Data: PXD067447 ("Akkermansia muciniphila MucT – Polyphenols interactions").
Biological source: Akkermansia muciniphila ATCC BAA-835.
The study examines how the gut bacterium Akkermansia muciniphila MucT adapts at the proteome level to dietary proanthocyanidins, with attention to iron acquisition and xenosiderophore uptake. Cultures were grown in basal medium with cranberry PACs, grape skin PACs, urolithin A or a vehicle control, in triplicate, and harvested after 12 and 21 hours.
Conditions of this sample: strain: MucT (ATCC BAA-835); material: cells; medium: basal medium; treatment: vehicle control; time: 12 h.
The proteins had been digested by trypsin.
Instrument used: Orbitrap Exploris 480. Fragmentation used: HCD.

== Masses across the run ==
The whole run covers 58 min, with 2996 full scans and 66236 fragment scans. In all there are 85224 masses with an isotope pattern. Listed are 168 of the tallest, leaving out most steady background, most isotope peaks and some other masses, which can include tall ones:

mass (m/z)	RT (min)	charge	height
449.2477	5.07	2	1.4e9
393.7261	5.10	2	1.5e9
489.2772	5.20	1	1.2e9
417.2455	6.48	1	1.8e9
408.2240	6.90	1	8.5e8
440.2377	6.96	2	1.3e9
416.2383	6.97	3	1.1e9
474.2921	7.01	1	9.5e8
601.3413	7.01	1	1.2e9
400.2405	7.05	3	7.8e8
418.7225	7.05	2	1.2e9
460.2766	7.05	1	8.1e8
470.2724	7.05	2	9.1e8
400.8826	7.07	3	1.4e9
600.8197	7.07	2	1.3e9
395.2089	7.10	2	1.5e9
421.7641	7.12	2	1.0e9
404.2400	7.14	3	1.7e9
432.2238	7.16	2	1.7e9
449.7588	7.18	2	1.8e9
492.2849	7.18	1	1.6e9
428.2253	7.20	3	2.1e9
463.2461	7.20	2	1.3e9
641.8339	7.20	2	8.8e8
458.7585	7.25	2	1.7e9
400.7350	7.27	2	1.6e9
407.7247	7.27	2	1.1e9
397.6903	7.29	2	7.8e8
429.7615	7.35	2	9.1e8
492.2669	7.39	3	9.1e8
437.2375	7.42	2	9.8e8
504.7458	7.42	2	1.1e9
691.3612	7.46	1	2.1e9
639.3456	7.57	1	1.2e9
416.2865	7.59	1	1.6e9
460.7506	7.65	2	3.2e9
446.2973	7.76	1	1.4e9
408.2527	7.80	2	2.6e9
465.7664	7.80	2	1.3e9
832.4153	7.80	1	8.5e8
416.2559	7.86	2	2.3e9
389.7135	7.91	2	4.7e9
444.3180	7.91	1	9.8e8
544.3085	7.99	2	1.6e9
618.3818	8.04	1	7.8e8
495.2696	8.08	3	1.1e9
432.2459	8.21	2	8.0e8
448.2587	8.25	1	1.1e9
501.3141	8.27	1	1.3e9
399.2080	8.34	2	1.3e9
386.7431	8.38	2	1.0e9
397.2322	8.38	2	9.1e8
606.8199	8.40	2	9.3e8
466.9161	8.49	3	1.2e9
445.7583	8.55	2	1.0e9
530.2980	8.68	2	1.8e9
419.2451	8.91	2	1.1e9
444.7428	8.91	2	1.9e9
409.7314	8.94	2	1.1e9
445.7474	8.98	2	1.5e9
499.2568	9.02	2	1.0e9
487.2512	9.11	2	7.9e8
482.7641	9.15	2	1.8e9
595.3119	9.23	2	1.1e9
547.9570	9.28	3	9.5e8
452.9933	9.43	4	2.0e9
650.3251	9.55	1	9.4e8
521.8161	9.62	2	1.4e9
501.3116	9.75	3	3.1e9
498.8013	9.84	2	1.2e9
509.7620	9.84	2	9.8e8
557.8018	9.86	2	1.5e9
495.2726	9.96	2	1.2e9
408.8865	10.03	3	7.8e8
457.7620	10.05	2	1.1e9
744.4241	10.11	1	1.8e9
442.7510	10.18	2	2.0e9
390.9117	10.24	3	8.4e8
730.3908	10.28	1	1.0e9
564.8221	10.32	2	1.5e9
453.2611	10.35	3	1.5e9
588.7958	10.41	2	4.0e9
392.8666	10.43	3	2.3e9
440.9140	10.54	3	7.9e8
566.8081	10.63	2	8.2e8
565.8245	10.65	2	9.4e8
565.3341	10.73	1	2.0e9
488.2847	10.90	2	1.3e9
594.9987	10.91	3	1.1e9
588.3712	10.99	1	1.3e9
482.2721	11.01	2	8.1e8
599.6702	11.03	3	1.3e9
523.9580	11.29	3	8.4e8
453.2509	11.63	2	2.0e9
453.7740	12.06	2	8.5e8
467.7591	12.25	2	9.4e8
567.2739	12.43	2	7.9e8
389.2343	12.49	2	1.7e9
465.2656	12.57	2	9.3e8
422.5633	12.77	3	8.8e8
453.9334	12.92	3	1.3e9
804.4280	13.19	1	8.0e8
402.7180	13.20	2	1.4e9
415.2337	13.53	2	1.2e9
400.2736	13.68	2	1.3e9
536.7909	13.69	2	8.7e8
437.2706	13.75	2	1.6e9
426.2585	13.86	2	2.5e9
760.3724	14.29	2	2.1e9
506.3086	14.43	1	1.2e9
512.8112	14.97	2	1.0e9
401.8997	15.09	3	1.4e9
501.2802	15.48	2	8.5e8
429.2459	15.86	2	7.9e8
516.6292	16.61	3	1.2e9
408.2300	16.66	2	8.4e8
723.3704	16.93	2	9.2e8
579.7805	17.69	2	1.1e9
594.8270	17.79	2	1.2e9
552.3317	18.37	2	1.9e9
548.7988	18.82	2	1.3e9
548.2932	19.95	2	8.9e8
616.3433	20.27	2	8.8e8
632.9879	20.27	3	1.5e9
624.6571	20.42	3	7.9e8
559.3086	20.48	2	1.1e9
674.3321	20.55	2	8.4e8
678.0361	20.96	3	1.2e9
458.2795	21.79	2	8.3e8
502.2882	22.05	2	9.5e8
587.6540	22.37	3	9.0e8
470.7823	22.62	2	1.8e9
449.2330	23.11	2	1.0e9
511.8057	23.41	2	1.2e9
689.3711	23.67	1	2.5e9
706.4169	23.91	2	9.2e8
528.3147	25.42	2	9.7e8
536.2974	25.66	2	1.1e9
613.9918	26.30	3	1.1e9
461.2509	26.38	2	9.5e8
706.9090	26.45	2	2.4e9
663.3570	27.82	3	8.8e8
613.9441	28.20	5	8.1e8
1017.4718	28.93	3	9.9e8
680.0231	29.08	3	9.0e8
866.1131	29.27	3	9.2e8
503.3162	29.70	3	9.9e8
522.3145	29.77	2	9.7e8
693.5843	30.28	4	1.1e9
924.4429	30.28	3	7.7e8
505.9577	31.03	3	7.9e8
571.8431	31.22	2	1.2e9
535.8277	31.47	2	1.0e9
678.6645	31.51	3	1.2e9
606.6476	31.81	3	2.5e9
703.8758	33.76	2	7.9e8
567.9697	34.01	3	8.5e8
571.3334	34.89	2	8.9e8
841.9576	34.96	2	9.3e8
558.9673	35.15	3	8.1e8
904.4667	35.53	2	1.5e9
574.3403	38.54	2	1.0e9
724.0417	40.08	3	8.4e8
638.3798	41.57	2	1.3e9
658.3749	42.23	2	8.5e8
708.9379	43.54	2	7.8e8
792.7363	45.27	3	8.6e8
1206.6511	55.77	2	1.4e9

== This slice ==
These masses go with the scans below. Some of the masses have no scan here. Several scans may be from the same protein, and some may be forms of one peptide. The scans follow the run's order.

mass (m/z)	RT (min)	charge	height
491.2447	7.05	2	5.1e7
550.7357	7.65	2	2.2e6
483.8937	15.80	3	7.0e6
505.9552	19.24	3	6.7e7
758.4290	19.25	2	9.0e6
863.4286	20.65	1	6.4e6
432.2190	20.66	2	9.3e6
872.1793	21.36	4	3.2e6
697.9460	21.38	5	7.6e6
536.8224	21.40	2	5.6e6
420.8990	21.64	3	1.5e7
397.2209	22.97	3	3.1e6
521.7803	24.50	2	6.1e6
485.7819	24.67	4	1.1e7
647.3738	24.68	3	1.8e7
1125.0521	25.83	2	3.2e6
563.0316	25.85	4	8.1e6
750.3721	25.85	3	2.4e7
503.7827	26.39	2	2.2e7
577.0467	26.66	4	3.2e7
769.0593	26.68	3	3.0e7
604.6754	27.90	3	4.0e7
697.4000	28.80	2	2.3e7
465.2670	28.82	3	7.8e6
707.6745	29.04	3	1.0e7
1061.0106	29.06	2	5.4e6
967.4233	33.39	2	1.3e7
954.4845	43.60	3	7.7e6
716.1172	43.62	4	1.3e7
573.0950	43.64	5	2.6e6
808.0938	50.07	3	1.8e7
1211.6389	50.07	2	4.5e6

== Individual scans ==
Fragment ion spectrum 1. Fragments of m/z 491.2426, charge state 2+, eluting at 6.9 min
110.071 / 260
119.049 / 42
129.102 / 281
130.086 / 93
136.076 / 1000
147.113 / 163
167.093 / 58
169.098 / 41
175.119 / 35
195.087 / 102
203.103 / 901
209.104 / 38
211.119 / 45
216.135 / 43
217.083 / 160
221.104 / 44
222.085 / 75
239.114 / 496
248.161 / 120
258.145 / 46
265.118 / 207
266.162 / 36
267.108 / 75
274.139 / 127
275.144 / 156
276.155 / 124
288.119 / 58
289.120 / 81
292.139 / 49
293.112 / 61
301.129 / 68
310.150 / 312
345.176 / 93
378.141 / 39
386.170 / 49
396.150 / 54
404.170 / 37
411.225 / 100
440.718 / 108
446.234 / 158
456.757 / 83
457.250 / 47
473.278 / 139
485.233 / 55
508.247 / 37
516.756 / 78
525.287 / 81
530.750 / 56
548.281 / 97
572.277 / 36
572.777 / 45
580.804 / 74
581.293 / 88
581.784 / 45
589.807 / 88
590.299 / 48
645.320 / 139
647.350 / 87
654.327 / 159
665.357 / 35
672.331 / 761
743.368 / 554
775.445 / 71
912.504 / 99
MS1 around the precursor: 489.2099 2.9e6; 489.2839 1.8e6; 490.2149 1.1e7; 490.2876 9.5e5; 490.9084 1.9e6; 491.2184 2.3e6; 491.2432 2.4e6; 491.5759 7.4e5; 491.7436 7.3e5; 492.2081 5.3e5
Ions assigned: 175.119 -> y1, 446.234 -> y4, 672.331 -> y6, 743.368 -> y7, 440.718 -> y8++, 239.114 -> b2, 310.150 -> b3, 221.104 -> b2-H2O, 292.139 -> b3-H2O, 211.119 -> a2, 110.071 -> H immonium
Peptide candidates: {"THAPEPSSR": 0.99}

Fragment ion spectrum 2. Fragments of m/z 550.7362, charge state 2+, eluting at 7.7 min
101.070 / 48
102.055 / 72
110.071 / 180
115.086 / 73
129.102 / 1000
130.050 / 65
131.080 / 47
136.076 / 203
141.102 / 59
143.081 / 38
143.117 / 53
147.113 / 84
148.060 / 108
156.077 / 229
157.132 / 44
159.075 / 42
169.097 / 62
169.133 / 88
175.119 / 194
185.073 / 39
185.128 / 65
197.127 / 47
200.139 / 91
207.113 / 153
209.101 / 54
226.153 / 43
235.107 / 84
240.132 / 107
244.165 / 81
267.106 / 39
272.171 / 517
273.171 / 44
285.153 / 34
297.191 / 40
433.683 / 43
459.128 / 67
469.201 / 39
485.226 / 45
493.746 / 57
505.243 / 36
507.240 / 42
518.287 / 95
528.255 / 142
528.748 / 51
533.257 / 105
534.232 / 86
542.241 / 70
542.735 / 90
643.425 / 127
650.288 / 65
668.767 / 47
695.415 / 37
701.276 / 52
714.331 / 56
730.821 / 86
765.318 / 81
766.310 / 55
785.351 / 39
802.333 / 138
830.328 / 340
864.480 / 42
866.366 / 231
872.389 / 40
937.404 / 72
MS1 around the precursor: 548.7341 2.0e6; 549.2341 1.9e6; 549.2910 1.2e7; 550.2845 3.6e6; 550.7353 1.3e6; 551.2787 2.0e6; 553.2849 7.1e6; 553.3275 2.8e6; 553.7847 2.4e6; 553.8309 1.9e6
Ions assigned: 175.119 -> y1, 650.288 -> y5, 765.318 -> y6, 866.366 -> y7, 433.683 -> y7++, 937.404 -> y8, 469.201 -> y8++, 235.107 -> b2, 207.113 -> a2, 102.055 -> E immonium, 136.076 -> Y immonium
Peptide candidates: {"YATDDECKR": 0.99}

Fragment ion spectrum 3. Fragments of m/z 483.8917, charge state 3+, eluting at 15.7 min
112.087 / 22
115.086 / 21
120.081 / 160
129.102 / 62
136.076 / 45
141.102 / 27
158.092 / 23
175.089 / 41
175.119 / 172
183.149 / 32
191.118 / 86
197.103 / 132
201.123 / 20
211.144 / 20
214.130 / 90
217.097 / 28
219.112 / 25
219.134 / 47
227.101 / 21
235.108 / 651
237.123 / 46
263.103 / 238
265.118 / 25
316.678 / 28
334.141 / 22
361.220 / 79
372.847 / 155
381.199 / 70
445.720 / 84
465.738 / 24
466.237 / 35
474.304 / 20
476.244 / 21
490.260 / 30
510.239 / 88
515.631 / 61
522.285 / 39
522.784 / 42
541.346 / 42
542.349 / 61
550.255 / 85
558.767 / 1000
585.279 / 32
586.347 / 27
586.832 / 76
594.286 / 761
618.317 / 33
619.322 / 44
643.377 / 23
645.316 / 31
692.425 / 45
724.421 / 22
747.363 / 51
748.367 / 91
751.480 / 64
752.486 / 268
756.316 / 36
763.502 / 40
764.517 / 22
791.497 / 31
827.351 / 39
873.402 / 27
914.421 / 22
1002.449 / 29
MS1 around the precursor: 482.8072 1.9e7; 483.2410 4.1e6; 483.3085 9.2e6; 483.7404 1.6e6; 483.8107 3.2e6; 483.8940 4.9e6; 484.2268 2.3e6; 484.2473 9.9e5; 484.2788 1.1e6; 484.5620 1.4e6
Ions assigned: 175.119 -> y1, 361.220 -> y3, 476.244 -> y4, 316.678 -> y5++, 381.199 -> y6++, 445.720 -> y7++, 510.239 -> y8++, 558.767 -> y9++, 372.847 -> y9+++, 594.286 -> y10++, 263.103 -> b2, 334.141 -> b3, 158.092 -> y1-NH3, 873.402 -> y7-NH3, 1002.449 -> y8-NH3, 550.255 -> y9-NH3++, 585.279 -> y10-H2O++, 235.108 -> a2, 191.118 -> internal FA-CO, 219.112 -> internal FA, 227.101 -> internal PE, 756.316 -> internal PEEERD, 112.087 -> R-NH3 immonium, 120.081 -> F immonium
Peptide candidates: {"DFAPEEERDSVR": 0.99}

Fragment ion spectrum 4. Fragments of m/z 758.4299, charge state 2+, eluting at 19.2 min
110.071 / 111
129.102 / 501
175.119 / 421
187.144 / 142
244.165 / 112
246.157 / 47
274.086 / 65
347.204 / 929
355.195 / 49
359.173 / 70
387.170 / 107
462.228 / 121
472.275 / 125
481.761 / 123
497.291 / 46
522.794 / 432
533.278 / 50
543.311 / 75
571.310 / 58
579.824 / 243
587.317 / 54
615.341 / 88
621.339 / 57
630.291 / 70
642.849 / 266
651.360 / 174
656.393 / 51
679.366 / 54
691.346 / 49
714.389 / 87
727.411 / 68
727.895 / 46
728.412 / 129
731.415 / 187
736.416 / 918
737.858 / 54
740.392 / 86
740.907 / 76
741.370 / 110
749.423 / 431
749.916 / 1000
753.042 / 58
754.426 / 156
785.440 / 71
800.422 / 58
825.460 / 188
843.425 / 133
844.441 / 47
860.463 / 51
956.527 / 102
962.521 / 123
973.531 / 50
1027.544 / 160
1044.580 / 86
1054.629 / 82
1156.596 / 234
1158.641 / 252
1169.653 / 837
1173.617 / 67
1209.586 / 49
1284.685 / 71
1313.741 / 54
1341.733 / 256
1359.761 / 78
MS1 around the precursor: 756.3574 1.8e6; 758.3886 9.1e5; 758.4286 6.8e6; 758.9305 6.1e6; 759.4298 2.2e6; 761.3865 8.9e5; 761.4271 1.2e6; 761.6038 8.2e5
Ions assigned: 175.119 -> y1, 246.157 -> y2, 347.204 -> y3, 462.228 -> y4, 731.415 -> y6, 860.463 -> y7, 973.531 -> y8, 1044.580 -> y9, 522.794 -> y9++, 1173.617 -> y10, 587.317 -> y10++, 651.360 -> y11++, 472.275 -> b4, 543.311 -> b5, 656.393 -> b6, 785.440 -> b7, 1054.629 -> b9, 1169.653 -> b10, 1341.733 -> b12, 714.389 -> y6-NH3, 843.425 -> y7-NH3, 956.527 -> y8-NH3, 1027.544 -> y9-NH3, 1156.596 -> y10-NH3, 1284.685 -> y11-NH3, 642.849 -> y11-NH3++, 187.144 -> a2, 1313.741 -> a12, 749.423 -> precursor-H2O++, 749.916 -> precursor-NH3++
Peptide candidates: {"TLKEALELRDTAR": 0.99}

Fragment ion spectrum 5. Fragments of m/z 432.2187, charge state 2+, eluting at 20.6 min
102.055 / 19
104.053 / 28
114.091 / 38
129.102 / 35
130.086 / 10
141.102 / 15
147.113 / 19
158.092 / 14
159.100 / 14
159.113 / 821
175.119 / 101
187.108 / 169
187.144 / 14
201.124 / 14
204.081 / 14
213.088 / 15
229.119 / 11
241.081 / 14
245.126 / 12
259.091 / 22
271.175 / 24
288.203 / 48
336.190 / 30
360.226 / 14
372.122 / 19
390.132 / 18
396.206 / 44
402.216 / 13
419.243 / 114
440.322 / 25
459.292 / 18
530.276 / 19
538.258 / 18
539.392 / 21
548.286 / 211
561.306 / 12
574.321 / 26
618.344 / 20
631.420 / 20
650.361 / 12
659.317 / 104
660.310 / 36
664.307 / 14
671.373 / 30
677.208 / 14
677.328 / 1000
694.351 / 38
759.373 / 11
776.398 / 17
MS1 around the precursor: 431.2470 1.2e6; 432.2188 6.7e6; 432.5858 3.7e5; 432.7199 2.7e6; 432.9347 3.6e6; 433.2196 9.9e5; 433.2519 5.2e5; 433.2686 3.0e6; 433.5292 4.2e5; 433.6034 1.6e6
Ions assigned: 175.119 -> y1, 288.203 -> y2, 419.243 -> y3, 548.286 -> y4, 677.328 -> y5, 776.398 -> y6, 187.108 -> b2, 158.092 -> y1-NH3, 271.175 -> y2-NH3, 402.216 -> y3-NH3, 530.276 -> y4-H2O, 659.317 -> y5-H2O, 759.373 -> y6-NH3, 159.113 -> a2, 201.124 -> internal VE-CO, 229.119 -> internal VE, 241.081 -> internal EE-H2O, 259.091 -> internal EE, 372.122 -> internal EEM-H2O, 390.132 -> internal EEM, 102.055 -> E immonium, 104.053 -> M immonium
Peptide candidates: {"SVEEMLR": 0.99}
Further peaks fit a co-eluting peptide: KLVVVSPDVGGVK [z=3] - 147.113 -> y1, 360.226 -> y4, 440.322 -> b4, 459.292 -> y5, 539.392 -> b5, 574.321 -> y6, 671.373 -> y7

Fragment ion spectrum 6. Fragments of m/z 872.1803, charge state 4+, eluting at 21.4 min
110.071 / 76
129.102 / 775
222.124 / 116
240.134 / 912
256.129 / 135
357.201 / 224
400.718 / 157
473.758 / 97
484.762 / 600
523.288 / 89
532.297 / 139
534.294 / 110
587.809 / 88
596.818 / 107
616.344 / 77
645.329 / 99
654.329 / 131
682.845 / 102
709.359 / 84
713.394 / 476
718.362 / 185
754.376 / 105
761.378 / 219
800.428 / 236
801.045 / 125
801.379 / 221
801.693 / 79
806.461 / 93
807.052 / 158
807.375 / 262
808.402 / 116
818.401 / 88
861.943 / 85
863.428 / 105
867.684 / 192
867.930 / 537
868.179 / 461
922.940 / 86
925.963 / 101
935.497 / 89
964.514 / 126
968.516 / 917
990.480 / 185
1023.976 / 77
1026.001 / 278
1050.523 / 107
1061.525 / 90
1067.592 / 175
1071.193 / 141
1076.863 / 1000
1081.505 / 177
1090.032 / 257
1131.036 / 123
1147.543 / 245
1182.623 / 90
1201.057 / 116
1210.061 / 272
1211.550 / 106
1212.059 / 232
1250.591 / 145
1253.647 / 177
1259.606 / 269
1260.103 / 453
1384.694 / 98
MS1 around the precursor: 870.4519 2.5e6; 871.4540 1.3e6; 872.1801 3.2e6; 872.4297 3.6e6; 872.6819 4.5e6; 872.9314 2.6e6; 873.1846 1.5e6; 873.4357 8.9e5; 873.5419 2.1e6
Ions assigned: 616.344 -> y5, 713.394 -> y6, 357.201 -> y6++, 800.428 -> y7, 400.718 -> y7++, 968.516 -> y9, 484.762 -> y9++, 1067.592 -> y10, 534.294 -> y10++, 1182.623 -> y11, 1253.647 -> y12, 1384.694 -> y13, 761.378 -> y14++, 925.963 -> y17++, 990.480 -> y18++, 1026.001 -> y19++, 1061.525 -> y20++, 1090.032 -> y21++, 1147.543 -> y22++, 1212.059 -> y23++, 1076.863 -> y31+++, 964.514 -> b9, 532.297 -> b10++, 596.818 -> b11++, 654.329 -> b12++, 682.845 -> b13++, 718.362 -> b14++, 818.401 -> b16++, 1210.061 -> b23++, 807.052 -> b23+++, 1259.606 -> b24++, 1081.505 -> y21-NH3++, 240.134 -> b2-H2O, 473.758 -> b9-H2O++, 523.288 -> b10-H2O++, 587.809 -> b11-H2O++, 645.329 -> b12-H2O++, 709.359 -> b14-H2O++, 1201.057 -> b23-H2O++, 1250.591 -> b24-H2O++, 867.684 -> precursor-H2O++++, 867.930 -> precursor-NH3++++, 256.129 -> internal PAS, 110.071 -> H immonium, 868.179 -> precursor-NH3++++ M+1, 1260.103 -> b24++ M+1
Peptide candidates: {"EKPERPAGVVEDGAAEETVHMADVPASPSEKPR": 0.99}

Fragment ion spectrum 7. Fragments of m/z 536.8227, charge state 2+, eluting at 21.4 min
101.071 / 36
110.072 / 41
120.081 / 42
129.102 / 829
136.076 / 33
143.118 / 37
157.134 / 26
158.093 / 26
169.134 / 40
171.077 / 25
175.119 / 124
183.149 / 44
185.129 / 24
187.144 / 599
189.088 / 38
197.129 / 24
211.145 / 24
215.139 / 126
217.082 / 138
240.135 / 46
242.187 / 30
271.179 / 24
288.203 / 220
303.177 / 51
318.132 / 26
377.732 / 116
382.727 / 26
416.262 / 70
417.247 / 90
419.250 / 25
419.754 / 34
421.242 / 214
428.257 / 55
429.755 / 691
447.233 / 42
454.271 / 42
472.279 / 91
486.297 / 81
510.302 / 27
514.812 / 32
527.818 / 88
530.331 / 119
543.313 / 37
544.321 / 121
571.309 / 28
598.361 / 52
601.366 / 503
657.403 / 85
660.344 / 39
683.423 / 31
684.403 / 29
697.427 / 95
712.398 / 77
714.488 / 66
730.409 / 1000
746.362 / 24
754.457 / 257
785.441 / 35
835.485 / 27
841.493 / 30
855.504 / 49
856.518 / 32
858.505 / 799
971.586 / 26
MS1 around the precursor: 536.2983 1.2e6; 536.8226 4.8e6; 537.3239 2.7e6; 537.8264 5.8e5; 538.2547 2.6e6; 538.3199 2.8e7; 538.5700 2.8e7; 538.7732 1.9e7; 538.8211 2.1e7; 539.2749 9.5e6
Against scan 4, the neutral mass is about 443.21 Da lighter. Recurring here: scan 4's b4, b5, b7 and y1. Shifted by that mass, divided by the ion's charge: that scan's y6 to 288.203 (y2 here), y7 to 417.247 (y3 here), y9 to 601.366 (y5 here), y10 to 730.409 (y6 here), y11++ to 429.755 (y7++ here).
Ions assigned: 175.119 -> y1, 288.203 -> y2, 417.247 -> y3, 530.331 -> y4, 601.366 -> y5, 730.409 -> y6, 858.505 -> y7, 429.755 -> y7++, 971.586 -> y8, 486.297 -> y8++, 215.139 -> b2, 472.279 -> b4, 543.313 -> b5, 785.441 -> b7, 158.093 -> y1-NH3, 271.179 -> y2-NH3, 712.398 -> y6-H2O, 421.242 -> y7-NH3++, 197.129 -> b2-H2O, 454.271 -> b4-H2O, 187.144 -> a2, 527.818 -> precursor-H2O++, 157.134 -> internal AL-CO, 185.129 -> internal AL, 242.187 -> internal LK
Peptide candidates: {"TLKEALELR": 0.99}

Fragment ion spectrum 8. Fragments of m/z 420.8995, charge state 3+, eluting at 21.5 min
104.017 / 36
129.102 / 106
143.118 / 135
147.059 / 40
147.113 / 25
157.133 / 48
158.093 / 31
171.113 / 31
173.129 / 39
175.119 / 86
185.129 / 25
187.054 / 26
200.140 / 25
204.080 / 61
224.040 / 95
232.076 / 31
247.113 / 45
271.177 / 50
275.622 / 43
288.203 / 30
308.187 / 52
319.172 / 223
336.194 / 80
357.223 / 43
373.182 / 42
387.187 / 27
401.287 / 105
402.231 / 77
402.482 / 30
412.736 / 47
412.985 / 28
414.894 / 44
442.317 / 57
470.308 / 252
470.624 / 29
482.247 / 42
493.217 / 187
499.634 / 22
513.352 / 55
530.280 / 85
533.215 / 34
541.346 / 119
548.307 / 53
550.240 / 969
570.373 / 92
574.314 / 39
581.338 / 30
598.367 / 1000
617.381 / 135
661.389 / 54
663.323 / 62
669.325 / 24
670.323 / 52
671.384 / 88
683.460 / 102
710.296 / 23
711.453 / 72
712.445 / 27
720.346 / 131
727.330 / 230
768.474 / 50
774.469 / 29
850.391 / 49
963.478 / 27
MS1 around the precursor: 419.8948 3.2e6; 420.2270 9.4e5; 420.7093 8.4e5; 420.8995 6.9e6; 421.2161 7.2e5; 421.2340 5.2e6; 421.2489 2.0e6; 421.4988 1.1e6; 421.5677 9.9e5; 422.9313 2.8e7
Ions assigned: 175.119 -> y1, 319.172 -> y3, 493.217 -> y4, 247.113 -> y4++, 550.240 -> y5, 275.622 -> y5++, 663.323 -> y6, 720.346 -> y7, 357.223 -> b3, 470.308 -> b4, 541.346 -> b5, 271.177 -> b5++, 598.367 -> b6, 711.453 -> b7, 768.474 -> b8, 158.093 -> y1-NH3, 533.215 -> y5-NH3, 387.187 -> y8-H2O++, 581.338 -> b6-NH3, 442.317 -> a4, 513.352 -> a5, 570.373 -> a6, 683.460 -> a7, 414.894 -> precursor-H2O+++, 143.118 -> internal GI-CO, 157.133 -> internal LA-CO, 171.113 -> internal GI, 185.129 -> internal LA, 204.080 -> internal GC[Propionamide]-CO, 232.076 -> internal GC[Propionamide]
Peptide candidates: {"RLSLAGIGC[Propionamide]GSR": 0.90}

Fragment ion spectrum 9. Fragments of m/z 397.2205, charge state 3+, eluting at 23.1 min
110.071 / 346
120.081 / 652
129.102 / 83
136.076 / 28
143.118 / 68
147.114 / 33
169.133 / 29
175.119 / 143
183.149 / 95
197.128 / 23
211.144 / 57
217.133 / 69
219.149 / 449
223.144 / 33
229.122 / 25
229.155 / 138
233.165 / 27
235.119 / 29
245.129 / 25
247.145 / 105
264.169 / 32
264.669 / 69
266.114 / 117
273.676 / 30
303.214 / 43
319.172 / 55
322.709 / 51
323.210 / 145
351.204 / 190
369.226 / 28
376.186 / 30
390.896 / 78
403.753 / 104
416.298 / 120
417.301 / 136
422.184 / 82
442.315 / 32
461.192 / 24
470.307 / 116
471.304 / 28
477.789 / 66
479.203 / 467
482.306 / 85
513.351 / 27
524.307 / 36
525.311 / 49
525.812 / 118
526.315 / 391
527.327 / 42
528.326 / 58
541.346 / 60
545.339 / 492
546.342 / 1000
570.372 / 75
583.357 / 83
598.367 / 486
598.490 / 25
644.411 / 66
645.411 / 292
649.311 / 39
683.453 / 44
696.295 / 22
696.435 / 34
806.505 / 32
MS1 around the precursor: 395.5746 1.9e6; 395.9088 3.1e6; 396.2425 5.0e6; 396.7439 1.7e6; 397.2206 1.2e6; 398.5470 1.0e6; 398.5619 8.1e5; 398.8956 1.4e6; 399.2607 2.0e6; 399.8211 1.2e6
Relative to scan 8, the neutral mass is about 71.04 Da lighter. Recurring here: that scan's b4, b5, b6, y1 and y3. Shifted by that mass: that scan's y4 to 422.184, y5 to 479.203, y7 to 649.311.
Ions assigned: 175.119 -> y1, 319.172 -> y3, 422.184 -> y4, 479.203 -> y5, 649.311 -> y7, 470.307 -> b4, 541.346 -> b5, 598.367 -> b6, 461.192 -> y5-H2O, 442.315 -> a4, 513.351 -> a5, 570.372 -> a6
Peptide candidates: {"RLSLAGIGCGSR": 0.99}

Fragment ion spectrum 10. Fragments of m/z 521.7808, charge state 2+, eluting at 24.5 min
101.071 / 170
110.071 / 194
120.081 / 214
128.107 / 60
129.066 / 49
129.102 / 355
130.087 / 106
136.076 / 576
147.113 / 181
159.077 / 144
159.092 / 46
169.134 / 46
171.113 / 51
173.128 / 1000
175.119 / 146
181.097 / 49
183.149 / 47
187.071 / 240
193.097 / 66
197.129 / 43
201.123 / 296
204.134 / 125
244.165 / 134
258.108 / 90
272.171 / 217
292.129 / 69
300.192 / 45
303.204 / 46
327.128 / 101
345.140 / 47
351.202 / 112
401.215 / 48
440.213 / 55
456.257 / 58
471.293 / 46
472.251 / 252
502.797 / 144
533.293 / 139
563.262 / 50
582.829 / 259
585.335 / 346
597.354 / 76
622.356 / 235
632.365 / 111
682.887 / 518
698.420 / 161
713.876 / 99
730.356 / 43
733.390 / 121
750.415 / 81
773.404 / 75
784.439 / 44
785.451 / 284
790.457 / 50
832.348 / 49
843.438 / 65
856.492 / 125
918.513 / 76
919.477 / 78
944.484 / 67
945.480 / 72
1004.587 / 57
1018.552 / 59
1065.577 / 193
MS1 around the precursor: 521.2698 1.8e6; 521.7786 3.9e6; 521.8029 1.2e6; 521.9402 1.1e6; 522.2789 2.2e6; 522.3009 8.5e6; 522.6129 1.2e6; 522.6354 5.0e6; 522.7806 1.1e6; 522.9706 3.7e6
Ions assigned: 175.119 -> y1, 272.171 -> y2, 401.215 -> y3, 472.251 -> y4, 585.335 -> y5, 698.420 -> y6, 785.451 -> y7, 856.492 -> y8, 187.071 -> b2, 258.108 -> b3, 345.140 -> b4, 327.128 -> b4-H2O, 440.213 -> b5-H2O, 159.077 -> a2
Peptide candidates: {"DAASLLAEPR": 0.99}
Further peaks fit a co-eluting peptide: TVTVVFQRYPAGVK [z=3] - 147.113 -> y1, 201.123 -> b2, 303.204 -> y3, 471.293 -> y5, 790.457 -> y7, 918.513 -> y8, 1065.577 -> y9

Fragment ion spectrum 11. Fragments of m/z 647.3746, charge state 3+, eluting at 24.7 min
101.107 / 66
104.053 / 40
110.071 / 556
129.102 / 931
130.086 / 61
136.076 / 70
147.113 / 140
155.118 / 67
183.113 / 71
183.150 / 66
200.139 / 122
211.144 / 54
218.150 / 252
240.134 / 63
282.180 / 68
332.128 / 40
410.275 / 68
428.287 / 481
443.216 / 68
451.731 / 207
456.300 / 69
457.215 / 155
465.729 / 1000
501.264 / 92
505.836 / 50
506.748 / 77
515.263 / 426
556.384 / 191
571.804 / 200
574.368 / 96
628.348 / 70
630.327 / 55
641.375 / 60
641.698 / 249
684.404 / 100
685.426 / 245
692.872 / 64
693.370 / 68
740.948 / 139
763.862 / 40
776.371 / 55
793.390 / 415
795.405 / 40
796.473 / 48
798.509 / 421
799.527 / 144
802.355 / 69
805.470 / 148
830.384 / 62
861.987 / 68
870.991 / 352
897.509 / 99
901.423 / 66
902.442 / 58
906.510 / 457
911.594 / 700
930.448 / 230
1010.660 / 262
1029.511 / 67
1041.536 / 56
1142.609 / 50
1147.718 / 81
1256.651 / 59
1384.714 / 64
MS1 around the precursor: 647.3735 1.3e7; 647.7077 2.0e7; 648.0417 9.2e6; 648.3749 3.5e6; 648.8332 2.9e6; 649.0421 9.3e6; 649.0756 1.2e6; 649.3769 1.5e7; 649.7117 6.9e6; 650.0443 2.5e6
Ions assigned: 147.113 -> y1, 218.150 -> y2, 428.287 -> y4, 556.384 -> y5, 685.426 -> y6, 798.509 -> y7, 911.594 -> y8, 456.300 -> y8++, 1010.660 -> y9, 505.836 -> y9++, 1147.718 -> y10, 574.368 -> y10++, 684.404 -> y12++, 740.948 -> y13++, 805.470 -> y14++, 870.991 -> y15++, 906.510 -> y16++, 200.139 -> b2, 630.327 -> b6, 793.390 -> b7, 930.448 -> b8, 465.729 -> b8++, 1029.511 -> b9, 515.263 -> b9++, 1142.609 -> b10, 571.804 -> b10++, 628.348 -> b11++, 1384.714 -> b12, 692.872 -> b12++, 861.987 -> b15++, 897.509 -> b16++, 129.102 -> y1-H2O, 130.086 -> y1-NH3, 410.275 -> y4-H2O, 796.473 -> y14-H2O++, 183.113 -> b2-NH3, 776.371 -> b7-NH3, 457.215 -> b8-NH3++, 506.748 -> b9-NH3++, 101.107 -> a1, 641.375 -> precursor-H2O+++, 641.698 -> precursor-NH3+++, 183.150 -> internal PI-CO, 211.144 -> internal PI, 282.180 -> internal PIA, 332.128 -> internal AME, 104.053 -> M immonium, 110.071 -> H immonium, 136.076 -> Y immonium, 693.370 -> b12++ M+1
Peptide candidates: {"KAMELGYHVLLEKPIAK": 0.99}

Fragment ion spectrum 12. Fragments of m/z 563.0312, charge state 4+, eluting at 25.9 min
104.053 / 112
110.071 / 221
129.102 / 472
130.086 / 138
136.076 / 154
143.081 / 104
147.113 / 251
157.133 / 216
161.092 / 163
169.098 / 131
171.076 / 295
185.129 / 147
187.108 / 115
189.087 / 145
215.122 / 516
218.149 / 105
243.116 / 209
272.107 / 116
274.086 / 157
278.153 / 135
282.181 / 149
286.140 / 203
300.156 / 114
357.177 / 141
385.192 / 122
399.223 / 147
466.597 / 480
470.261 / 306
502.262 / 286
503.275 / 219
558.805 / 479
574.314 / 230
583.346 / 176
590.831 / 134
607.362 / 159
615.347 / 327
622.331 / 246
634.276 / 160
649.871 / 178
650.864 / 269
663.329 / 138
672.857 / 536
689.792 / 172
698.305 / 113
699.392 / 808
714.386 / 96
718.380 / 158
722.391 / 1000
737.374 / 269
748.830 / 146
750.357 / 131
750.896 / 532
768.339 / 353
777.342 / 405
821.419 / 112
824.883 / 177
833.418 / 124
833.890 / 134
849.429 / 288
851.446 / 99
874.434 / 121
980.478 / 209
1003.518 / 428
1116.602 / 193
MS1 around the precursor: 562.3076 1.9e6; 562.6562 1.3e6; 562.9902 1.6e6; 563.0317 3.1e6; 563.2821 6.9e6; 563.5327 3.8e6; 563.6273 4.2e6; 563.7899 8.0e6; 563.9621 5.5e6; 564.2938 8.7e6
Ions assigned: 147.113 -> y1, 503.275 -> y4, 574.314 -> y5, 737.374 -> y6, 874.434 -> y7, 634.276 -> y10++, 698.305 -> y11++, 748.830 -> y12++, 777.342 -> y13++, 833.890 -> y14++, 185.129 -> b2, 300.156 -> b3, 399.223 -> b4, 470.261 -> b5, 583.346 -> b6, 129.102 -> y1-H2O, 130.086 -> y1-NH3, 689.792 -> y11-NH3++, 768.339 -> y13-H2O++, 824.883 -> y14-H2O++, 157.133 -> a2, 272.107 -> internal APC, 286.140 -> internal ADV, 357.177 -> internal ADVA, 110.071 -> H immonium, 136.076 -> Y immonium
Peptide candidates: {"LADVAIIGTQDDYHYAPCRK": 0.99}

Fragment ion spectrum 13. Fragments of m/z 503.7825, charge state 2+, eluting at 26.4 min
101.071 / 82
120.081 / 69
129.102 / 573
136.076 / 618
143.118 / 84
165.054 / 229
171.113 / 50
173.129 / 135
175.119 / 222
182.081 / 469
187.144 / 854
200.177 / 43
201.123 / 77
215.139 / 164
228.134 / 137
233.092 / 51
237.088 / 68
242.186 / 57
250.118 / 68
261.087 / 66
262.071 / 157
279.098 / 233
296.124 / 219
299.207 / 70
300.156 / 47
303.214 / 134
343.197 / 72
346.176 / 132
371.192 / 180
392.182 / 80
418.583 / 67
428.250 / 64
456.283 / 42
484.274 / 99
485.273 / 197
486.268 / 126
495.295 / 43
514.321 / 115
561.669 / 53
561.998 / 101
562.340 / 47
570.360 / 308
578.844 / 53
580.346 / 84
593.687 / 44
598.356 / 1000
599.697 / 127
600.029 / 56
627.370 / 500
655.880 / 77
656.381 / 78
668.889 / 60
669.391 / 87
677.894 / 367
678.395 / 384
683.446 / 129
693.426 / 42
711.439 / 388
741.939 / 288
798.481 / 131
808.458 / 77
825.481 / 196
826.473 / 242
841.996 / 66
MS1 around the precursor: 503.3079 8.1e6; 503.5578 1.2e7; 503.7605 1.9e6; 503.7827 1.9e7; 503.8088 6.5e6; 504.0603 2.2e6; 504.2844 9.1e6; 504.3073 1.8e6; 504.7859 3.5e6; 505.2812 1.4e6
Ions assigned: 182.081 -> y1, 296.124 -> y2, 299.207 -> b3, 428.250 -> b4, 485.273 -> b5, 598.356 -> b6, 711.439 -> b7, 825.481 -> b8, 279.098 -> y2-NH3, 392.182 -> y3-NH3, 580.346 -> b6-H2O, 693.426 -> b7-H2O, 808.458 -> b8-NH3, 200.177 -> a2, 570.360 -> a6, 683.446 -> a7, 300.156 -> internal VAE, 371.192 -> internal AEGI, 136.076 -> Y immonium
Peptide candidates: {"KVAEGILNY": 0.99}

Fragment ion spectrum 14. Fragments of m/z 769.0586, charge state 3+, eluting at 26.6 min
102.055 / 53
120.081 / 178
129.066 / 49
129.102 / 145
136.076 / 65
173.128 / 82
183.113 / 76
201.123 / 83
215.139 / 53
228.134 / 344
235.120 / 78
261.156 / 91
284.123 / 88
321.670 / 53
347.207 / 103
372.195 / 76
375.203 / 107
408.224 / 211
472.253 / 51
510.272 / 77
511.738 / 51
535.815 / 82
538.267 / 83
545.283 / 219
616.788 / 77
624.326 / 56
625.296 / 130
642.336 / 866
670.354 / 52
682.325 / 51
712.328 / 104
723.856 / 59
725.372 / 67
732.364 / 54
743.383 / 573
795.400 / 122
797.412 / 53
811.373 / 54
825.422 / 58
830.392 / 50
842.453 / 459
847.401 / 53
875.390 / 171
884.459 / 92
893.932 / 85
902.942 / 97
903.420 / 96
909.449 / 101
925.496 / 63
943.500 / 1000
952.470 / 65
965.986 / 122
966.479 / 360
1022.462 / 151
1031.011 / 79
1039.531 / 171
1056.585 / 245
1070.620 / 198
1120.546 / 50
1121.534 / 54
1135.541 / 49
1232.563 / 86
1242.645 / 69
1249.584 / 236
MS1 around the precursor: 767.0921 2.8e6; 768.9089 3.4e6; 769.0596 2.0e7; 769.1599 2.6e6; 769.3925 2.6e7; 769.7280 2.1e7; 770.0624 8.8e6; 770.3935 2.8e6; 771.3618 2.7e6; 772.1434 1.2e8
Ions assigned: 261.156 -> y3, 408.224 -> y4, 545.283 -> y5, 642.336 -> y6, 321.670 -> y6++, 743.383 -> y7, 372.195 -> y7++, 842.453 -> y8, 943.500 -> y9, 472.253 -> y9++, 1056.585 -> y10, 1242.645 -> y12, 670.354 -> y13++, 884.459 -> y17++, 965.986 -> y18++, 1039.531 -> y19++, 129.066 -> b2, 228.134 -> b3, 375.203 -> b4, 538.267 -> b5, 795.400 -> b7, 909.449 -> b8, 1120.546 -> b11, 1249.584 -> b12, 625.296 -> b12++, 732.364 -> b14++, 129.102 -> y1-H2O, 725.372 -> y7-H2O, 825.422 -> y8-NH3, 925.496 -> y9-H2O, 1031.011 -> y19-NH3++, 1232.563 -> b12-NH3, 616.788 -> b12-NH3++, 723.856 -> b14-NH3++, 347.207 -> a4, 510.272 -> a5, 173.128 -> internal TV-CO, 183.113 -> internal TV-H2O, 201.123 -> internal TV, 215.139 -> internal IT, 235.120 -> internal PH, 284.123 -> internal PGE, 102.055 -> E immonium, 120.081 -> F immonium, 136.076 -> Y immonium
Peptide candidates: {"AGVFYKENGPGEITVTPHFGGK": 0.99}

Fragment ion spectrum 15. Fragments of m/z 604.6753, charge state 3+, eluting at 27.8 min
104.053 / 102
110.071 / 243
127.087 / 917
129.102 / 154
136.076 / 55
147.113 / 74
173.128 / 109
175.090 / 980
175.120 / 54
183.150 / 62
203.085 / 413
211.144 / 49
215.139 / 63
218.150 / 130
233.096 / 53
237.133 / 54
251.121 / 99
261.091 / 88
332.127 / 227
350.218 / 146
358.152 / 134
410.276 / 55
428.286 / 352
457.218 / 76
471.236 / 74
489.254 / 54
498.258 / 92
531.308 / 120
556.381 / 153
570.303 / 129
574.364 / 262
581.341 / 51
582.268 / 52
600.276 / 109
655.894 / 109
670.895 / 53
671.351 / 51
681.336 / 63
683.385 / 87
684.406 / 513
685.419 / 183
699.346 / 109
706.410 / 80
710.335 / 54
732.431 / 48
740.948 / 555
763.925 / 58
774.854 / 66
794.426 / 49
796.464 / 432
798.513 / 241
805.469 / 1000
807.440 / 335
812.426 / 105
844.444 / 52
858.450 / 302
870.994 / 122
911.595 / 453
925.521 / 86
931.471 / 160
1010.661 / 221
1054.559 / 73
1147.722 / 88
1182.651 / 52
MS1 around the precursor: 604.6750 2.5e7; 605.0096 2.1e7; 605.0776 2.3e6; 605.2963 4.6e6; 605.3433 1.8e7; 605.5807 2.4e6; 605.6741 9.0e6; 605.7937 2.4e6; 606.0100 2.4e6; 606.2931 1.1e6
Against scan 11, the neutral mass is about 128.10 Da lighter. Shared peaks include that scan's y8, y9, y10, y10++, y12++, y13++, y14++ and y15++.
Ions assigned: 147.113 -> y1, 218.150 -> y2, 428.286 -> y4, 556.381 -> y5, 685.419 -> y6, 798.513 -> y7, 911.595 -> y8, 1010.661 -> y9, 1147.722 -> y10, 574.364 -> y10++, 655.894 -> y11++, 684.406 -> y12++, 740.948 -> y13++, 805.469 -> y14++, 870.994 -> y15++, 203.085 -> b2, 332.127 -> b3, 129.102 -> y1-H2O, 410.276 -> y4-H2O, 732.431 -> y13-NH3++, 796.464 -> y14-H2O++, 175.090 -> a2, 183.150 -> internal PI-CO, 211.144 -> internal PI, 233.096 -> internal ME-CO, 237.133 -> internal HV, 261.091 -> internal ME, 350.218 -> internal HVL, 358.152 -> internal GYH, 457.218 -> internal GYHV, 471.236 -> internal LGYH, 104.053 -> M immonium, 110.071 -> H immonium, 136.076 -> Y immonium
Peptide candidates: {"AMELGYHVLLEKPIAK": 0.99}

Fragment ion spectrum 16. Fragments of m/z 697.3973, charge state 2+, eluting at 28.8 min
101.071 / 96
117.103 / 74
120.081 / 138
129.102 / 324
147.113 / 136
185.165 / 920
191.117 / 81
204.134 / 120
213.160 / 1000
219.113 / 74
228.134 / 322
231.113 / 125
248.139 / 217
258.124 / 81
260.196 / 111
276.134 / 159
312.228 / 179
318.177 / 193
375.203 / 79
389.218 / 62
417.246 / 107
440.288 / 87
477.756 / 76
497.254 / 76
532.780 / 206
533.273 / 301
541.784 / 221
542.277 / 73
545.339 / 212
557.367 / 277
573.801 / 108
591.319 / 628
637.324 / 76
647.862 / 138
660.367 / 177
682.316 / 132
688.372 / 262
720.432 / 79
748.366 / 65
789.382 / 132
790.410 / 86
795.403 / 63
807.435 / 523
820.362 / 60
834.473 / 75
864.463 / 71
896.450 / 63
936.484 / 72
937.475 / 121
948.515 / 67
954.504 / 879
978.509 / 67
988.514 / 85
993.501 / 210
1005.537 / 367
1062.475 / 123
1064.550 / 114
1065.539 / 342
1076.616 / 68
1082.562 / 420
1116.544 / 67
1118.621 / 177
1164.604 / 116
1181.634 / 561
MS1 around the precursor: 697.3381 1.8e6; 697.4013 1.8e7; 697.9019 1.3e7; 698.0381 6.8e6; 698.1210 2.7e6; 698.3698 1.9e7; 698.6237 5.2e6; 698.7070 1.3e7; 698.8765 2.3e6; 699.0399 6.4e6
Ions assigned: 147.113 -> y1, 204.134 -> y2, 318.177 -> y3, 417.246 -> y4, 545.339 -> y5, 660.367 -> y6, 807.435 -> y7, 954.504 -> y8, 477.756 -> y8++, 1082.562 -> y9, 541.784 -> y9++, 1181.634 -> y10, 591.319 -> y10++, 647.862 -> y11++, 213.160 -> b2, 312.228 -> b3, 440.288 -> b4, 1076.616 -> b9, 129.102 -> y1-H2O, 790.410 -> y7-NH3, 937.475 -> y8-NH3, 1064.550 -> y9-H2O, 1065.539 -> y9-NH3, 532.780 -> y9-H2O++, 533.273 -> y9-NH3++, 1164.604 -> y10-NH3, 185.165 -> a2, 228.134 -> internal VQ, 248.139 -> internal QF-CO, 276.134 -> internal QF, 375.203 -> internal VQF, 101.071 -> Q immonium, 120.081 -> F immonium
Peptide candidates: {"VIVQFFDKVNGK": 0.99}
Further peaks fit a co-eluting peptide: TLKLLSDQEAPTLGTDAYR [z=3] - 682.316 -> y6, 795.403 -> y7, 896.450 -> y8, 993.501 -> y9

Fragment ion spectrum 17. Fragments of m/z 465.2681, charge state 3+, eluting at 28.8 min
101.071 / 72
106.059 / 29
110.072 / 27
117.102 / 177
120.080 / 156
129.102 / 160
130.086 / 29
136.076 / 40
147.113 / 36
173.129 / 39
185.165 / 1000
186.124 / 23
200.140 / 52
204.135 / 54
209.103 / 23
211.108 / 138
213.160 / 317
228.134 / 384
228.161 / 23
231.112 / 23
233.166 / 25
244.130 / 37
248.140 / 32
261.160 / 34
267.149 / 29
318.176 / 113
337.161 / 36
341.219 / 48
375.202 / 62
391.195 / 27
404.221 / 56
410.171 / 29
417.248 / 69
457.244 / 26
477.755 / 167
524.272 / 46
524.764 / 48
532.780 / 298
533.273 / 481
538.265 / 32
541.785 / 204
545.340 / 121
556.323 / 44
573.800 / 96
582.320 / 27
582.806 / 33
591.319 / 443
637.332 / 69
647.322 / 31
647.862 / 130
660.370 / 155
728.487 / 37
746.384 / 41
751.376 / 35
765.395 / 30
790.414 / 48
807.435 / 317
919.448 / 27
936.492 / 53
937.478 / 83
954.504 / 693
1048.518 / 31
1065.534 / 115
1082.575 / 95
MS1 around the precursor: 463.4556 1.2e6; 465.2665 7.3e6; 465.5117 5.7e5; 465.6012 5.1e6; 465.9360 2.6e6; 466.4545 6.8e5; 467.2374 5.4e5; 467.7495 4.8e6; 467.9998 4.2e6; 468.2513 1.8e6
Same neutral mass as scan 16, at another charge and at about the same time. Shared peaks include that scan's y5, y6, y7, y8, y8++, y9++, y10++ and y11++.
Ions assigned: 147.113 -> y1, 204.135 -> y2, 318.176 -> y3, 417.248 -> y4, 545.340 -> y5, 660.370 -> y6, 807.435 -> y7, 404.221 -> y7++, 954.504 -> y8, 477.755 -> y8++, 541.785 -> y9++, 591.319 -> y10++, 647.862 -> y11++, 213.160 -> b2, 129.102 -> y1-H2O, 130.086 -> y1-NH3, 186.124 -> y2-H2O, 790.414 -> y7-NH3, 936.492 -> y8-H2O, 937.478 -> y8-NH3, 1065.534 -> y9-NH3, 532.780 -> y9-H2O++, 533.273 -> y9-NH3++, 582.806 -> y10-NH3++, 185.165 -> a2, 200.140 -> internal VQ-CO, 228.134 -> internal VQ, 244.130 -> internal DK, 341.219 -> internal IVQ, 375.202 -> internal VQF, 391.195 -> internal FDK, 410.171 -> internal FFD, 538.265 -> internal FFDK, 101.071 -> Q immonium, 120.080 -> F immonium
Peptide candidates: {"VIVQFFDKVNGK": 0.99}

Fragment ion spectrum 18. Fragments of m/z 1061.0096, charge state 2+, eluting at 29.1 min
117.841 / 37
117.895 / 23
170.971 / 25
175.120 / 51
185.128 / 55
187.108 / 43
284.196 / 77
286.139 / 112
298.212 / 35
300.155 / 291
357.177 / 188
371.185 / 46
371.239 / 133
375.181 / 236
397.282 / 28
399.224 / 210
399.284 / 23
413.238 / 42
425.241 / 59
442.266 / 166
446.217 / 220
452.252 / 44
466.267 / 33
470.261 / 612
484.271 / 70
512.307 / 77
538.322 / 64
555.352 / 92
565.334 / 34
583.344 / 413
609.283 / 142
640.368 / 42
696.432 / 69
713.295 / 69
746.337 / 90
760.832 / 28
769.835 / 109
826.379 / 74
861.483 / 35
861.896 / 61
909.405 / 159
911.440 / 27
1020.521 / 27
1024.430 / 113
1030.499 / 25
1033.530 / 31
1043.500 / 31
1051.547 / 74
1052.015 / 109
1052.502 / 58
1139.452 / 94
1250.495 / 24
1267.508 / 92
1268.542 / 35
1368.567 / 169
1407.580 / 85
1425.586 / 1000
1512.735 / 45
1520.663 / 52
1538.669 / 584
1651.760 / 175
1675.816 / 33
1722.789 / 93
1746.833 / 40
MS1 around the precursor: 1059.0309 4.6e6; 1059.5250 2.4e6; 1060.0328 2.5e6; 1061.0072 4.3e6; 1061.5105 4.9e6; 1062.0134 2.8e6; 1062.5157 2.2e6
Compared with scan 12, the neutral mass is about 128.09 Da lighter. Shared peaks include scan 12's b2, b3, b4, b5 and b6. Moved by the same mass, divided by the ion's charge: that scan's y4 to 375.181 (y3 here), y5 to 446.217 (y4 here), y6 to 609.283 (y5 here), y7 to 746.337 (y6 here), y13++ to 713.295 (y12++ here).
Ions assigned: 175.120 -> y1, 375.181 -> y3, 446.217 -> y4, 609.283 -> y5, 746.337 -> y6, 909.405 -> y7, 1024.430 -> y8, 1139.452 -> y9, 1267.508 -> y10, 1368.567 -> y11, 1425.586 -> y12, 713.295 -> y12++, 1538.669 -> y13, 769.835 -> y13++, 1651.760 -> y14, 826.379 -> y14++, 1722.789 -> y15, 861.896 -> y15++, 911.440 -> y16++, 185.128 -> b2, 300.155 -> b3, 399.224 -> b4, 470.261 -> b5, 583.344 -> b6, 696.432 -> b7, 1512.735 -> b14, 1675.816 -> b15, 1746.833 -> b16, 1250.495 -> y10-NH3, 1407.580 -> y12-H2O, 1520.663 -> y13-H2O, 760.832 -> y13-H2O++, 452.252 -> b5-H2O, 565.334 -> b6-H2O, 442.266 -> a5, 555.352 -> a6, 1052.015 -> precursor-H2O++, 1052.502 -> precursor-NH3++, 284.196 -> internal VAI, 286.139 -> internal ADV, 298.212 -> internal AII, 357.177 -> internal ADVA, 397.282 -> internal VAII
Peptide candidates: {"LADVAIIGTQDDYHYAPCR": 0.99}

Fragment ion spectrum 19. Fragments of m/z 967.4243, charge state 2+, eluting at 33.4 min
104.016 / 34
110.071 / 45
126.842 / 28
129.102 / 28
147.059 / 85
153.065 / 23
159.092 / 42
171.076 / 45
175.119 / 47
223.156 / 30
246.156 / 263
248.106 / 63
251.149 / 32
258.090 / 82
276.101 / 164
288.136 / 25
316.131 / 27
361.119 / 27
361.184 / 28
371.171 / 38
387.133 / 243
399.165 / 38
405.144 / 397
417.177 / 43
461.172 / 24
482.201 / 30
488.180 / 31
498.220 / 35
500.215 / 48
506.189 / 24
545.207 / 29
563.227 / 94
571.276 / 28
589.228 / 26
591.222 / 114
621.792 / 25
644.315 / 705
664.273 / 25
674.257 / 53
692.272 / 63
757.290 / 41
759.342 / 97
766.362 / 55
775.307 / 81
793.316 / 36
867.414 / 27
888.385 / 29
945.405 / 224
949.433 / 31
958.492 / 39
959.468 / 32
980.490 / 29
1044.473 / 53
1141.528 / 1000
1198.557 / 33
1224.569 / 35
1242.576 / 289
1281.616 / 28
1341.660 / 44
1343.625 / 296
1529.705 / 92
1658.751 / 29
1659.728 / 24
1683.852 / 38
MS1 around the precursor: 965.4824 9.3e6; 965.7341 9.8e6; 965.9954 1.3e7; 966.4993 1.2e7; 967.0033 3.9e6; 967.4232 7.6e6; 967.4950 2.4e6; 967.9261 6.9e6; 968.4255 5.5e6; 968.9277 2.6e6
Ions assigned: 175.119 -> y1, 246.156 -> y2, 361.184 -> y3, 644.315 -> y5, 759.342 -> y6, 888.385 -> y7, 945.405 -> y8, 1044.473 -> y9, 1141.528 -> y10, 1242.576 -> y11, 621.792 -> y11++, 1343.625 -> y12, 1529.705 -> y13, 1658.751 -> y14, 276.101 -> b2, 405.144 -> b3, 591.222 -> b4, 692.272 -> b5, 793.316 -> b6, 1224.569 -> y11-H2O, 258.090 -> b2-H2O, 387.133 -> b3-H2O, 674.257 -> b5-H2O, 775.307 -> b6-H2O, 147.059 -> a1, 248.106 -> a2, 563.227 -> a4, 664.273 -> a5, 288.136 -> internal WT, 316.131 -> internal EW, 399.165 -> internal DPW, 417.177 -> internal TEW, 498.220 -> internal PVGED, 159.092 -> W immonium
Peptide candidates: {"C[Propionamide]TEWTTPVGEDPWDAR": 0.70}

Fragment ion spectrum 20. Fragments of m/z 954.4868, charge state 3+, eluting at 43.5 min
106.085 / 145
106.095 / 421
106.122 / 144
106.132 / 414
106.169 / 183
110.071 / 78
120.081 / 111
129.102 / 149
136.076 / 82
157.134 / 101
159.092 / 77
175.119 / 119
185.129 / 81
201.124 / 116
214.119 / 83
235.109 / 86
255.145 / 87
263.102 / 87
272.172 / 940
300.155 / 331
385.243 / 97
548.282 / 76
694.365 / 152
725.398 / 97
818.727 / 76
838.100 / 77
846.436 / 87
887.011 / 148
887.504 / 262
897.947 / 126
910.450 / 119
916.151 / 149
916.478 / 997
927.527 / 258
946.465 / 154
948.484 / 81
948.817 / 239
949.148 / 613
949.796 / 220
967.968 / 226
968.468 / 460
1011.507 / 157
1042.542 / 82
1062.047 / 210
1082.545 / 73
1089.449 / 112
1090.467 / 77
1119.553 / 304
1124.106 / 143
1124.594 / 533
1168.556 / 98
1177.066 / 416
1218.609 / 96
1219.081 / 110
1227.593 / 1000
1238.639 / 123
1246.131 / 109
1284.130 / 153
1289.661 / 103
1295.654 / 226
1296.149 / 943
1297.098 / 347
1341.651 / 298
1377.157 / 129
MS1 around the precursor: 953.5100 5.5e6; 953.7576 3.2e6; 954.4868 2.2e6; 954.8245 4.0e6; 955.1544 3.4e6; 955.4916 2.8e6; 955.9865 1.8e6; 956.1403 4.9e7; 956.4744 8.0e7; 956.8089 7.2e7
Ions assigned: 175.119 -> y1, 272.172 -> y2, 927.527 -> y9, 1042.542 -> y10, 887.011 -> y16++, 263.102 -> b2, 1089.449 -> b9, 910.450 -> b15++, 967.968 -> b16++, 1295.654 -> b23++, 255.145 -> y2-NH3, 235.109 -> a2, 948.484 -> precursor-H2O+++, 948.817 -> precursor-NH3+++, 385.243 -> internal ASLL, 120.081 -> F immonium, 949.148 -> precursor-NH3+++ M+1, 968.468 -> b16++ M+1
Peptide candidates: {"DFAPEEERDSVRLFKDAASLLAEPR": 0.90}

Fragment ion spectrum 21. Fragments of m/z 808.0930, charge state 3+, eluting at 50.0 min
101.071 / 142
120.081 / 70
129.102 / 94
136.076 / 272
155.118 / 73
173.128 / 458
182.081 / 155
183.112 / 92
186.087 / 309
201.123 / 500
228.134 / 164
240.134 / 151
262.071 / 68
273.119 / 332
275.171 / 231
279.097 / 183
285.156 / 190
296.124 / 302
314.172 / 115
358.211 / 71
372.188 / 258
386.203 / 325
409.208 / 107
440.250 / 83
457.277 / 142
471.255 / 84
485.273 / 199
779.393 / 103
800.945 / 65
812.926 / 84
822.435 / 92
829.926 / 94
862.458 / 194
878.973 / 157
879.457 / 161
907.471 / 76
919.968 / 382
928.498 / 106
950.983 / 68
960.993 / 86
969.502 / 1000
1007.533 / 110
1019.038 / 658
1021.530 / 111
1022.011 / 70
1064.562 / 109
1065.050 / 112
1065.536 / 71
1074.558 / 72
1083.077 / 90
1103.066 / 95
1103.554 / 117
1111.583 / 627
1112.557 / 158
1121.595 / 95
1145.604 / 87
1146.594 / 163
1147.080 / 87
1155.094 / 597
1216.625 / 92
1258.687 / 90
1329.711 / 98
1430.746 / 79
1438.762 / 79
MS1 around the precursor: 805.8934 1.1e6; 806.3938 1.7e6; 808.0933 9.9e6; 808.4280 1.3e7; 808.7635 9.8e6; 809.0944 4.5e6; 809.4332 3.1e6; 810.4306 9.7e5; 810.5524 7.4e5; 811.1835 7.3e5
Ions assigned: 182.081 -> y1, 296.124 -> y2, 409.208 -> y3, 779.393 -> y7, 1438.762 -> y12, 812.926 -> y14++, 862.458 -> y15++, 919.968 -> y16++, 969.502 -> y17++, 1019.038 -> y18++, 1083.077 -> y19++, 1111.583 -> y20++, 1155.094 -> y21++, 201.123 -> b2, 386.203 -> b4, 485.273 -> b5, 822.435 -> b15++, 950.983 -> b18++, 1007.533 -> b19++, 279.097 -> y2-NH3, 960.993 -> y17-NH3++, 1074.558 -> y19-NH3++, 1103.066 -> y20-NH3++, 183.112 -> b2-H2O, 240.134 -> b3-H2O, 173.128 -> a2, 358.211 -> a4, 457.277 -> a5, 186.087 -> internal GQ, 228.134 -> internal QV, 273.119 -> internal SGQ, 285.156 -> internal GQV, 314.172 -> internal VVD, 372.188 -> internal SGQV, 101.071 -> Q immonium, 120.081 -> F immonium, 136.076 -> Y immonium
Peptide candidates: {"LSGQVVDVADFERKVAEGILNY": 0.99}

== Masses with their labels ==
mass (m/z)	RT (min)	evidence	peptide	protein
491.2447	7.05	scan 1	THAPEPSSR	Uncharacterized protein (B2UMP9)
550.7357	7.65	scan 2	YATDDECKR	Oxidoreductase domain protein (B2UPU5)
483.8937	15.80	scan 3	DFAPEEERDSVR	Oxidoreductase domain protein (B2UPU5)
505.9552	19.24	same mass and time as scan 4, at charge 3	TLKEALELRDTAR	Oxidoreductase domain protein (B2UPU5)
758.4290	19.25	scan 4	TLKEALELRDTAR	Oxidoreductase domain protein (B2UPU5)
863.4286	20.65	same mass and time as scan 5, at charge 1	SVEEMLR	Uncharacterized protein (B2UMP9)
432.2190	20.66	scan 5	SVEEMLR	Uncharacterized protein (B2UMP9)
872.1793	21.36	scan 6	EKPERPAGVVEDGAAEETVHMADVPASPSEKPR	Uncharacterized protein (B2UMP9)
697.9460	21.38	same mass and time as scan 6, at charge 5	EKPERPAGVVEDGAAEETVHMADVPASPSEKPR	Uncharacterized protein (B2UMP9)
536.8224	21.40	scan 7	TLKEALELR	Oxidoreductase domain protein (B2UPU5)
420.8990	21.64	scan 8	RLSLAGIGC[Propionamide]GSR	Oxidoreductase domain protein (B2UPU5)
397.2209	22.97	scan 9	RLSLAGIGCGSR	Oxidoreductase domain protein (B2UPU5)
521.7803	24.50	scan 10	DAASLLAEPR	Oxidoreductase domain protein (B2UPU5)
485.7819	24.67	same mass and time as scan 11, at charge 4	KAMELGYHVLLEKPIAK	Oxidoreductase domain protein (B2UPU5)
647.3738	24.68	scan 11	KAMELGYHVLLEKPIAK	Oxidoreductase domain protein (B2UPU5)
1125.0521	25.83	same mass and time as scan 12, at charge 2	LADVAIIGTQDDYHYAPCRK	Oxidoreductase domain protein (B2UPU5)
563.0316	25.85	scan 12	LADVAIIGTQDDYHYAPCRK	Oxidoreductase domain protein (B2UPU5)
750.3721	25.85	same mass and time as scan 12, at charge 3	LADVAIIGTQDDYHYAPCRK	Oxidoreductase domain protein (B2UPU5)
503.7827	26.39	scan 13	KVAEGILNY	Oxidoreductase domain protein (B2UPU5)
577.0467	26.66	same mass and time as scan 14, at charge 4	AGVFYKENGPGEITVTPHFGGK	Oxidoreductase domain protein (B2UPU5)
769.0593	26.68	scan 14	AGVFYKENGPGEITVTPHFGGK	Oxidoreductase domain protein (B2UPU5)
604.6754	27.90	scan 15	AMELGYHVLLEKPIAK	Oxidoreductase domain protein (B2UPU5)
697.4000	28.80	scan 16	VIVQFFDKVNGK	Uncharacterized protein (B2UMP9)
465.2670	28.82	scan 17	VIVQFFDKVNGK	Uncharacterized protein (B2UMP9)
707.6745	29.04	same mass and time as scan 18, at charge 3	LADVAIIGTQDDYHYAPCR	Oxidoreductase domain protein (B2UPU5)
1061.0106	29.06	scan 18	LADVAIIGTQDDYHYAPCR	Oxidoreductase domain protein (B2UPU5)
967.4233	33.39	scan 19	C[Propionamide]TEWTTPVGEDPWDAR (uncertain)	Oxidoreductase domain protein (B2UPU5), if the peptide is right
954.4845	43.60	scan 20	DFAPEEERDSVRLFKDAASLLAEPR	Oxidoreductase domain protein (B2UPU5)
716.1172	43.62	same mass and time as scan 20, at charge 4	DFAPEEERDSVRLFKDAASLLAEPR	Oxidoreductase domain protein (B2UPU5)
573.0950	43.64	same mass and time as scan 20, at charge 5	DFAPEEERDSVRLFKDAASLLAEPR	Oxidoreductase domain protein (B2UPU5)
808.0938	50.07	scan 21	LSGQVVDVADFERKVAEGILNY	Oxidoreductase domain protein (B2UPU5)
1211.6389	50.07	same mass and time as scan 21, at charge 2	LSGQVVDVADFERKVAEGILNY	Oxidoreductase domain protein (B2UPU5)

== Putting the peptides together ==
- Scans 1, 5, 6, 16 and 17: 4 peptides of Uncharacterized protein (Amuc_1787, B2UMP9). These scans cover residues 61-100, 278-289 and 294-302 of its 403 residues.
- Scans 2, 3, 4, 7, 8, 9, 10, 11, 12, 13, 14, 15, 18, 20 and 21: 14 peptides of Oxidoreductase domain protein (Amuc_2166, B2UPU5). These scans cover residues 6-17, 50-123, 251-259, 336-357 and 419-440 of its 440 residues. Scan 19 may belong here too.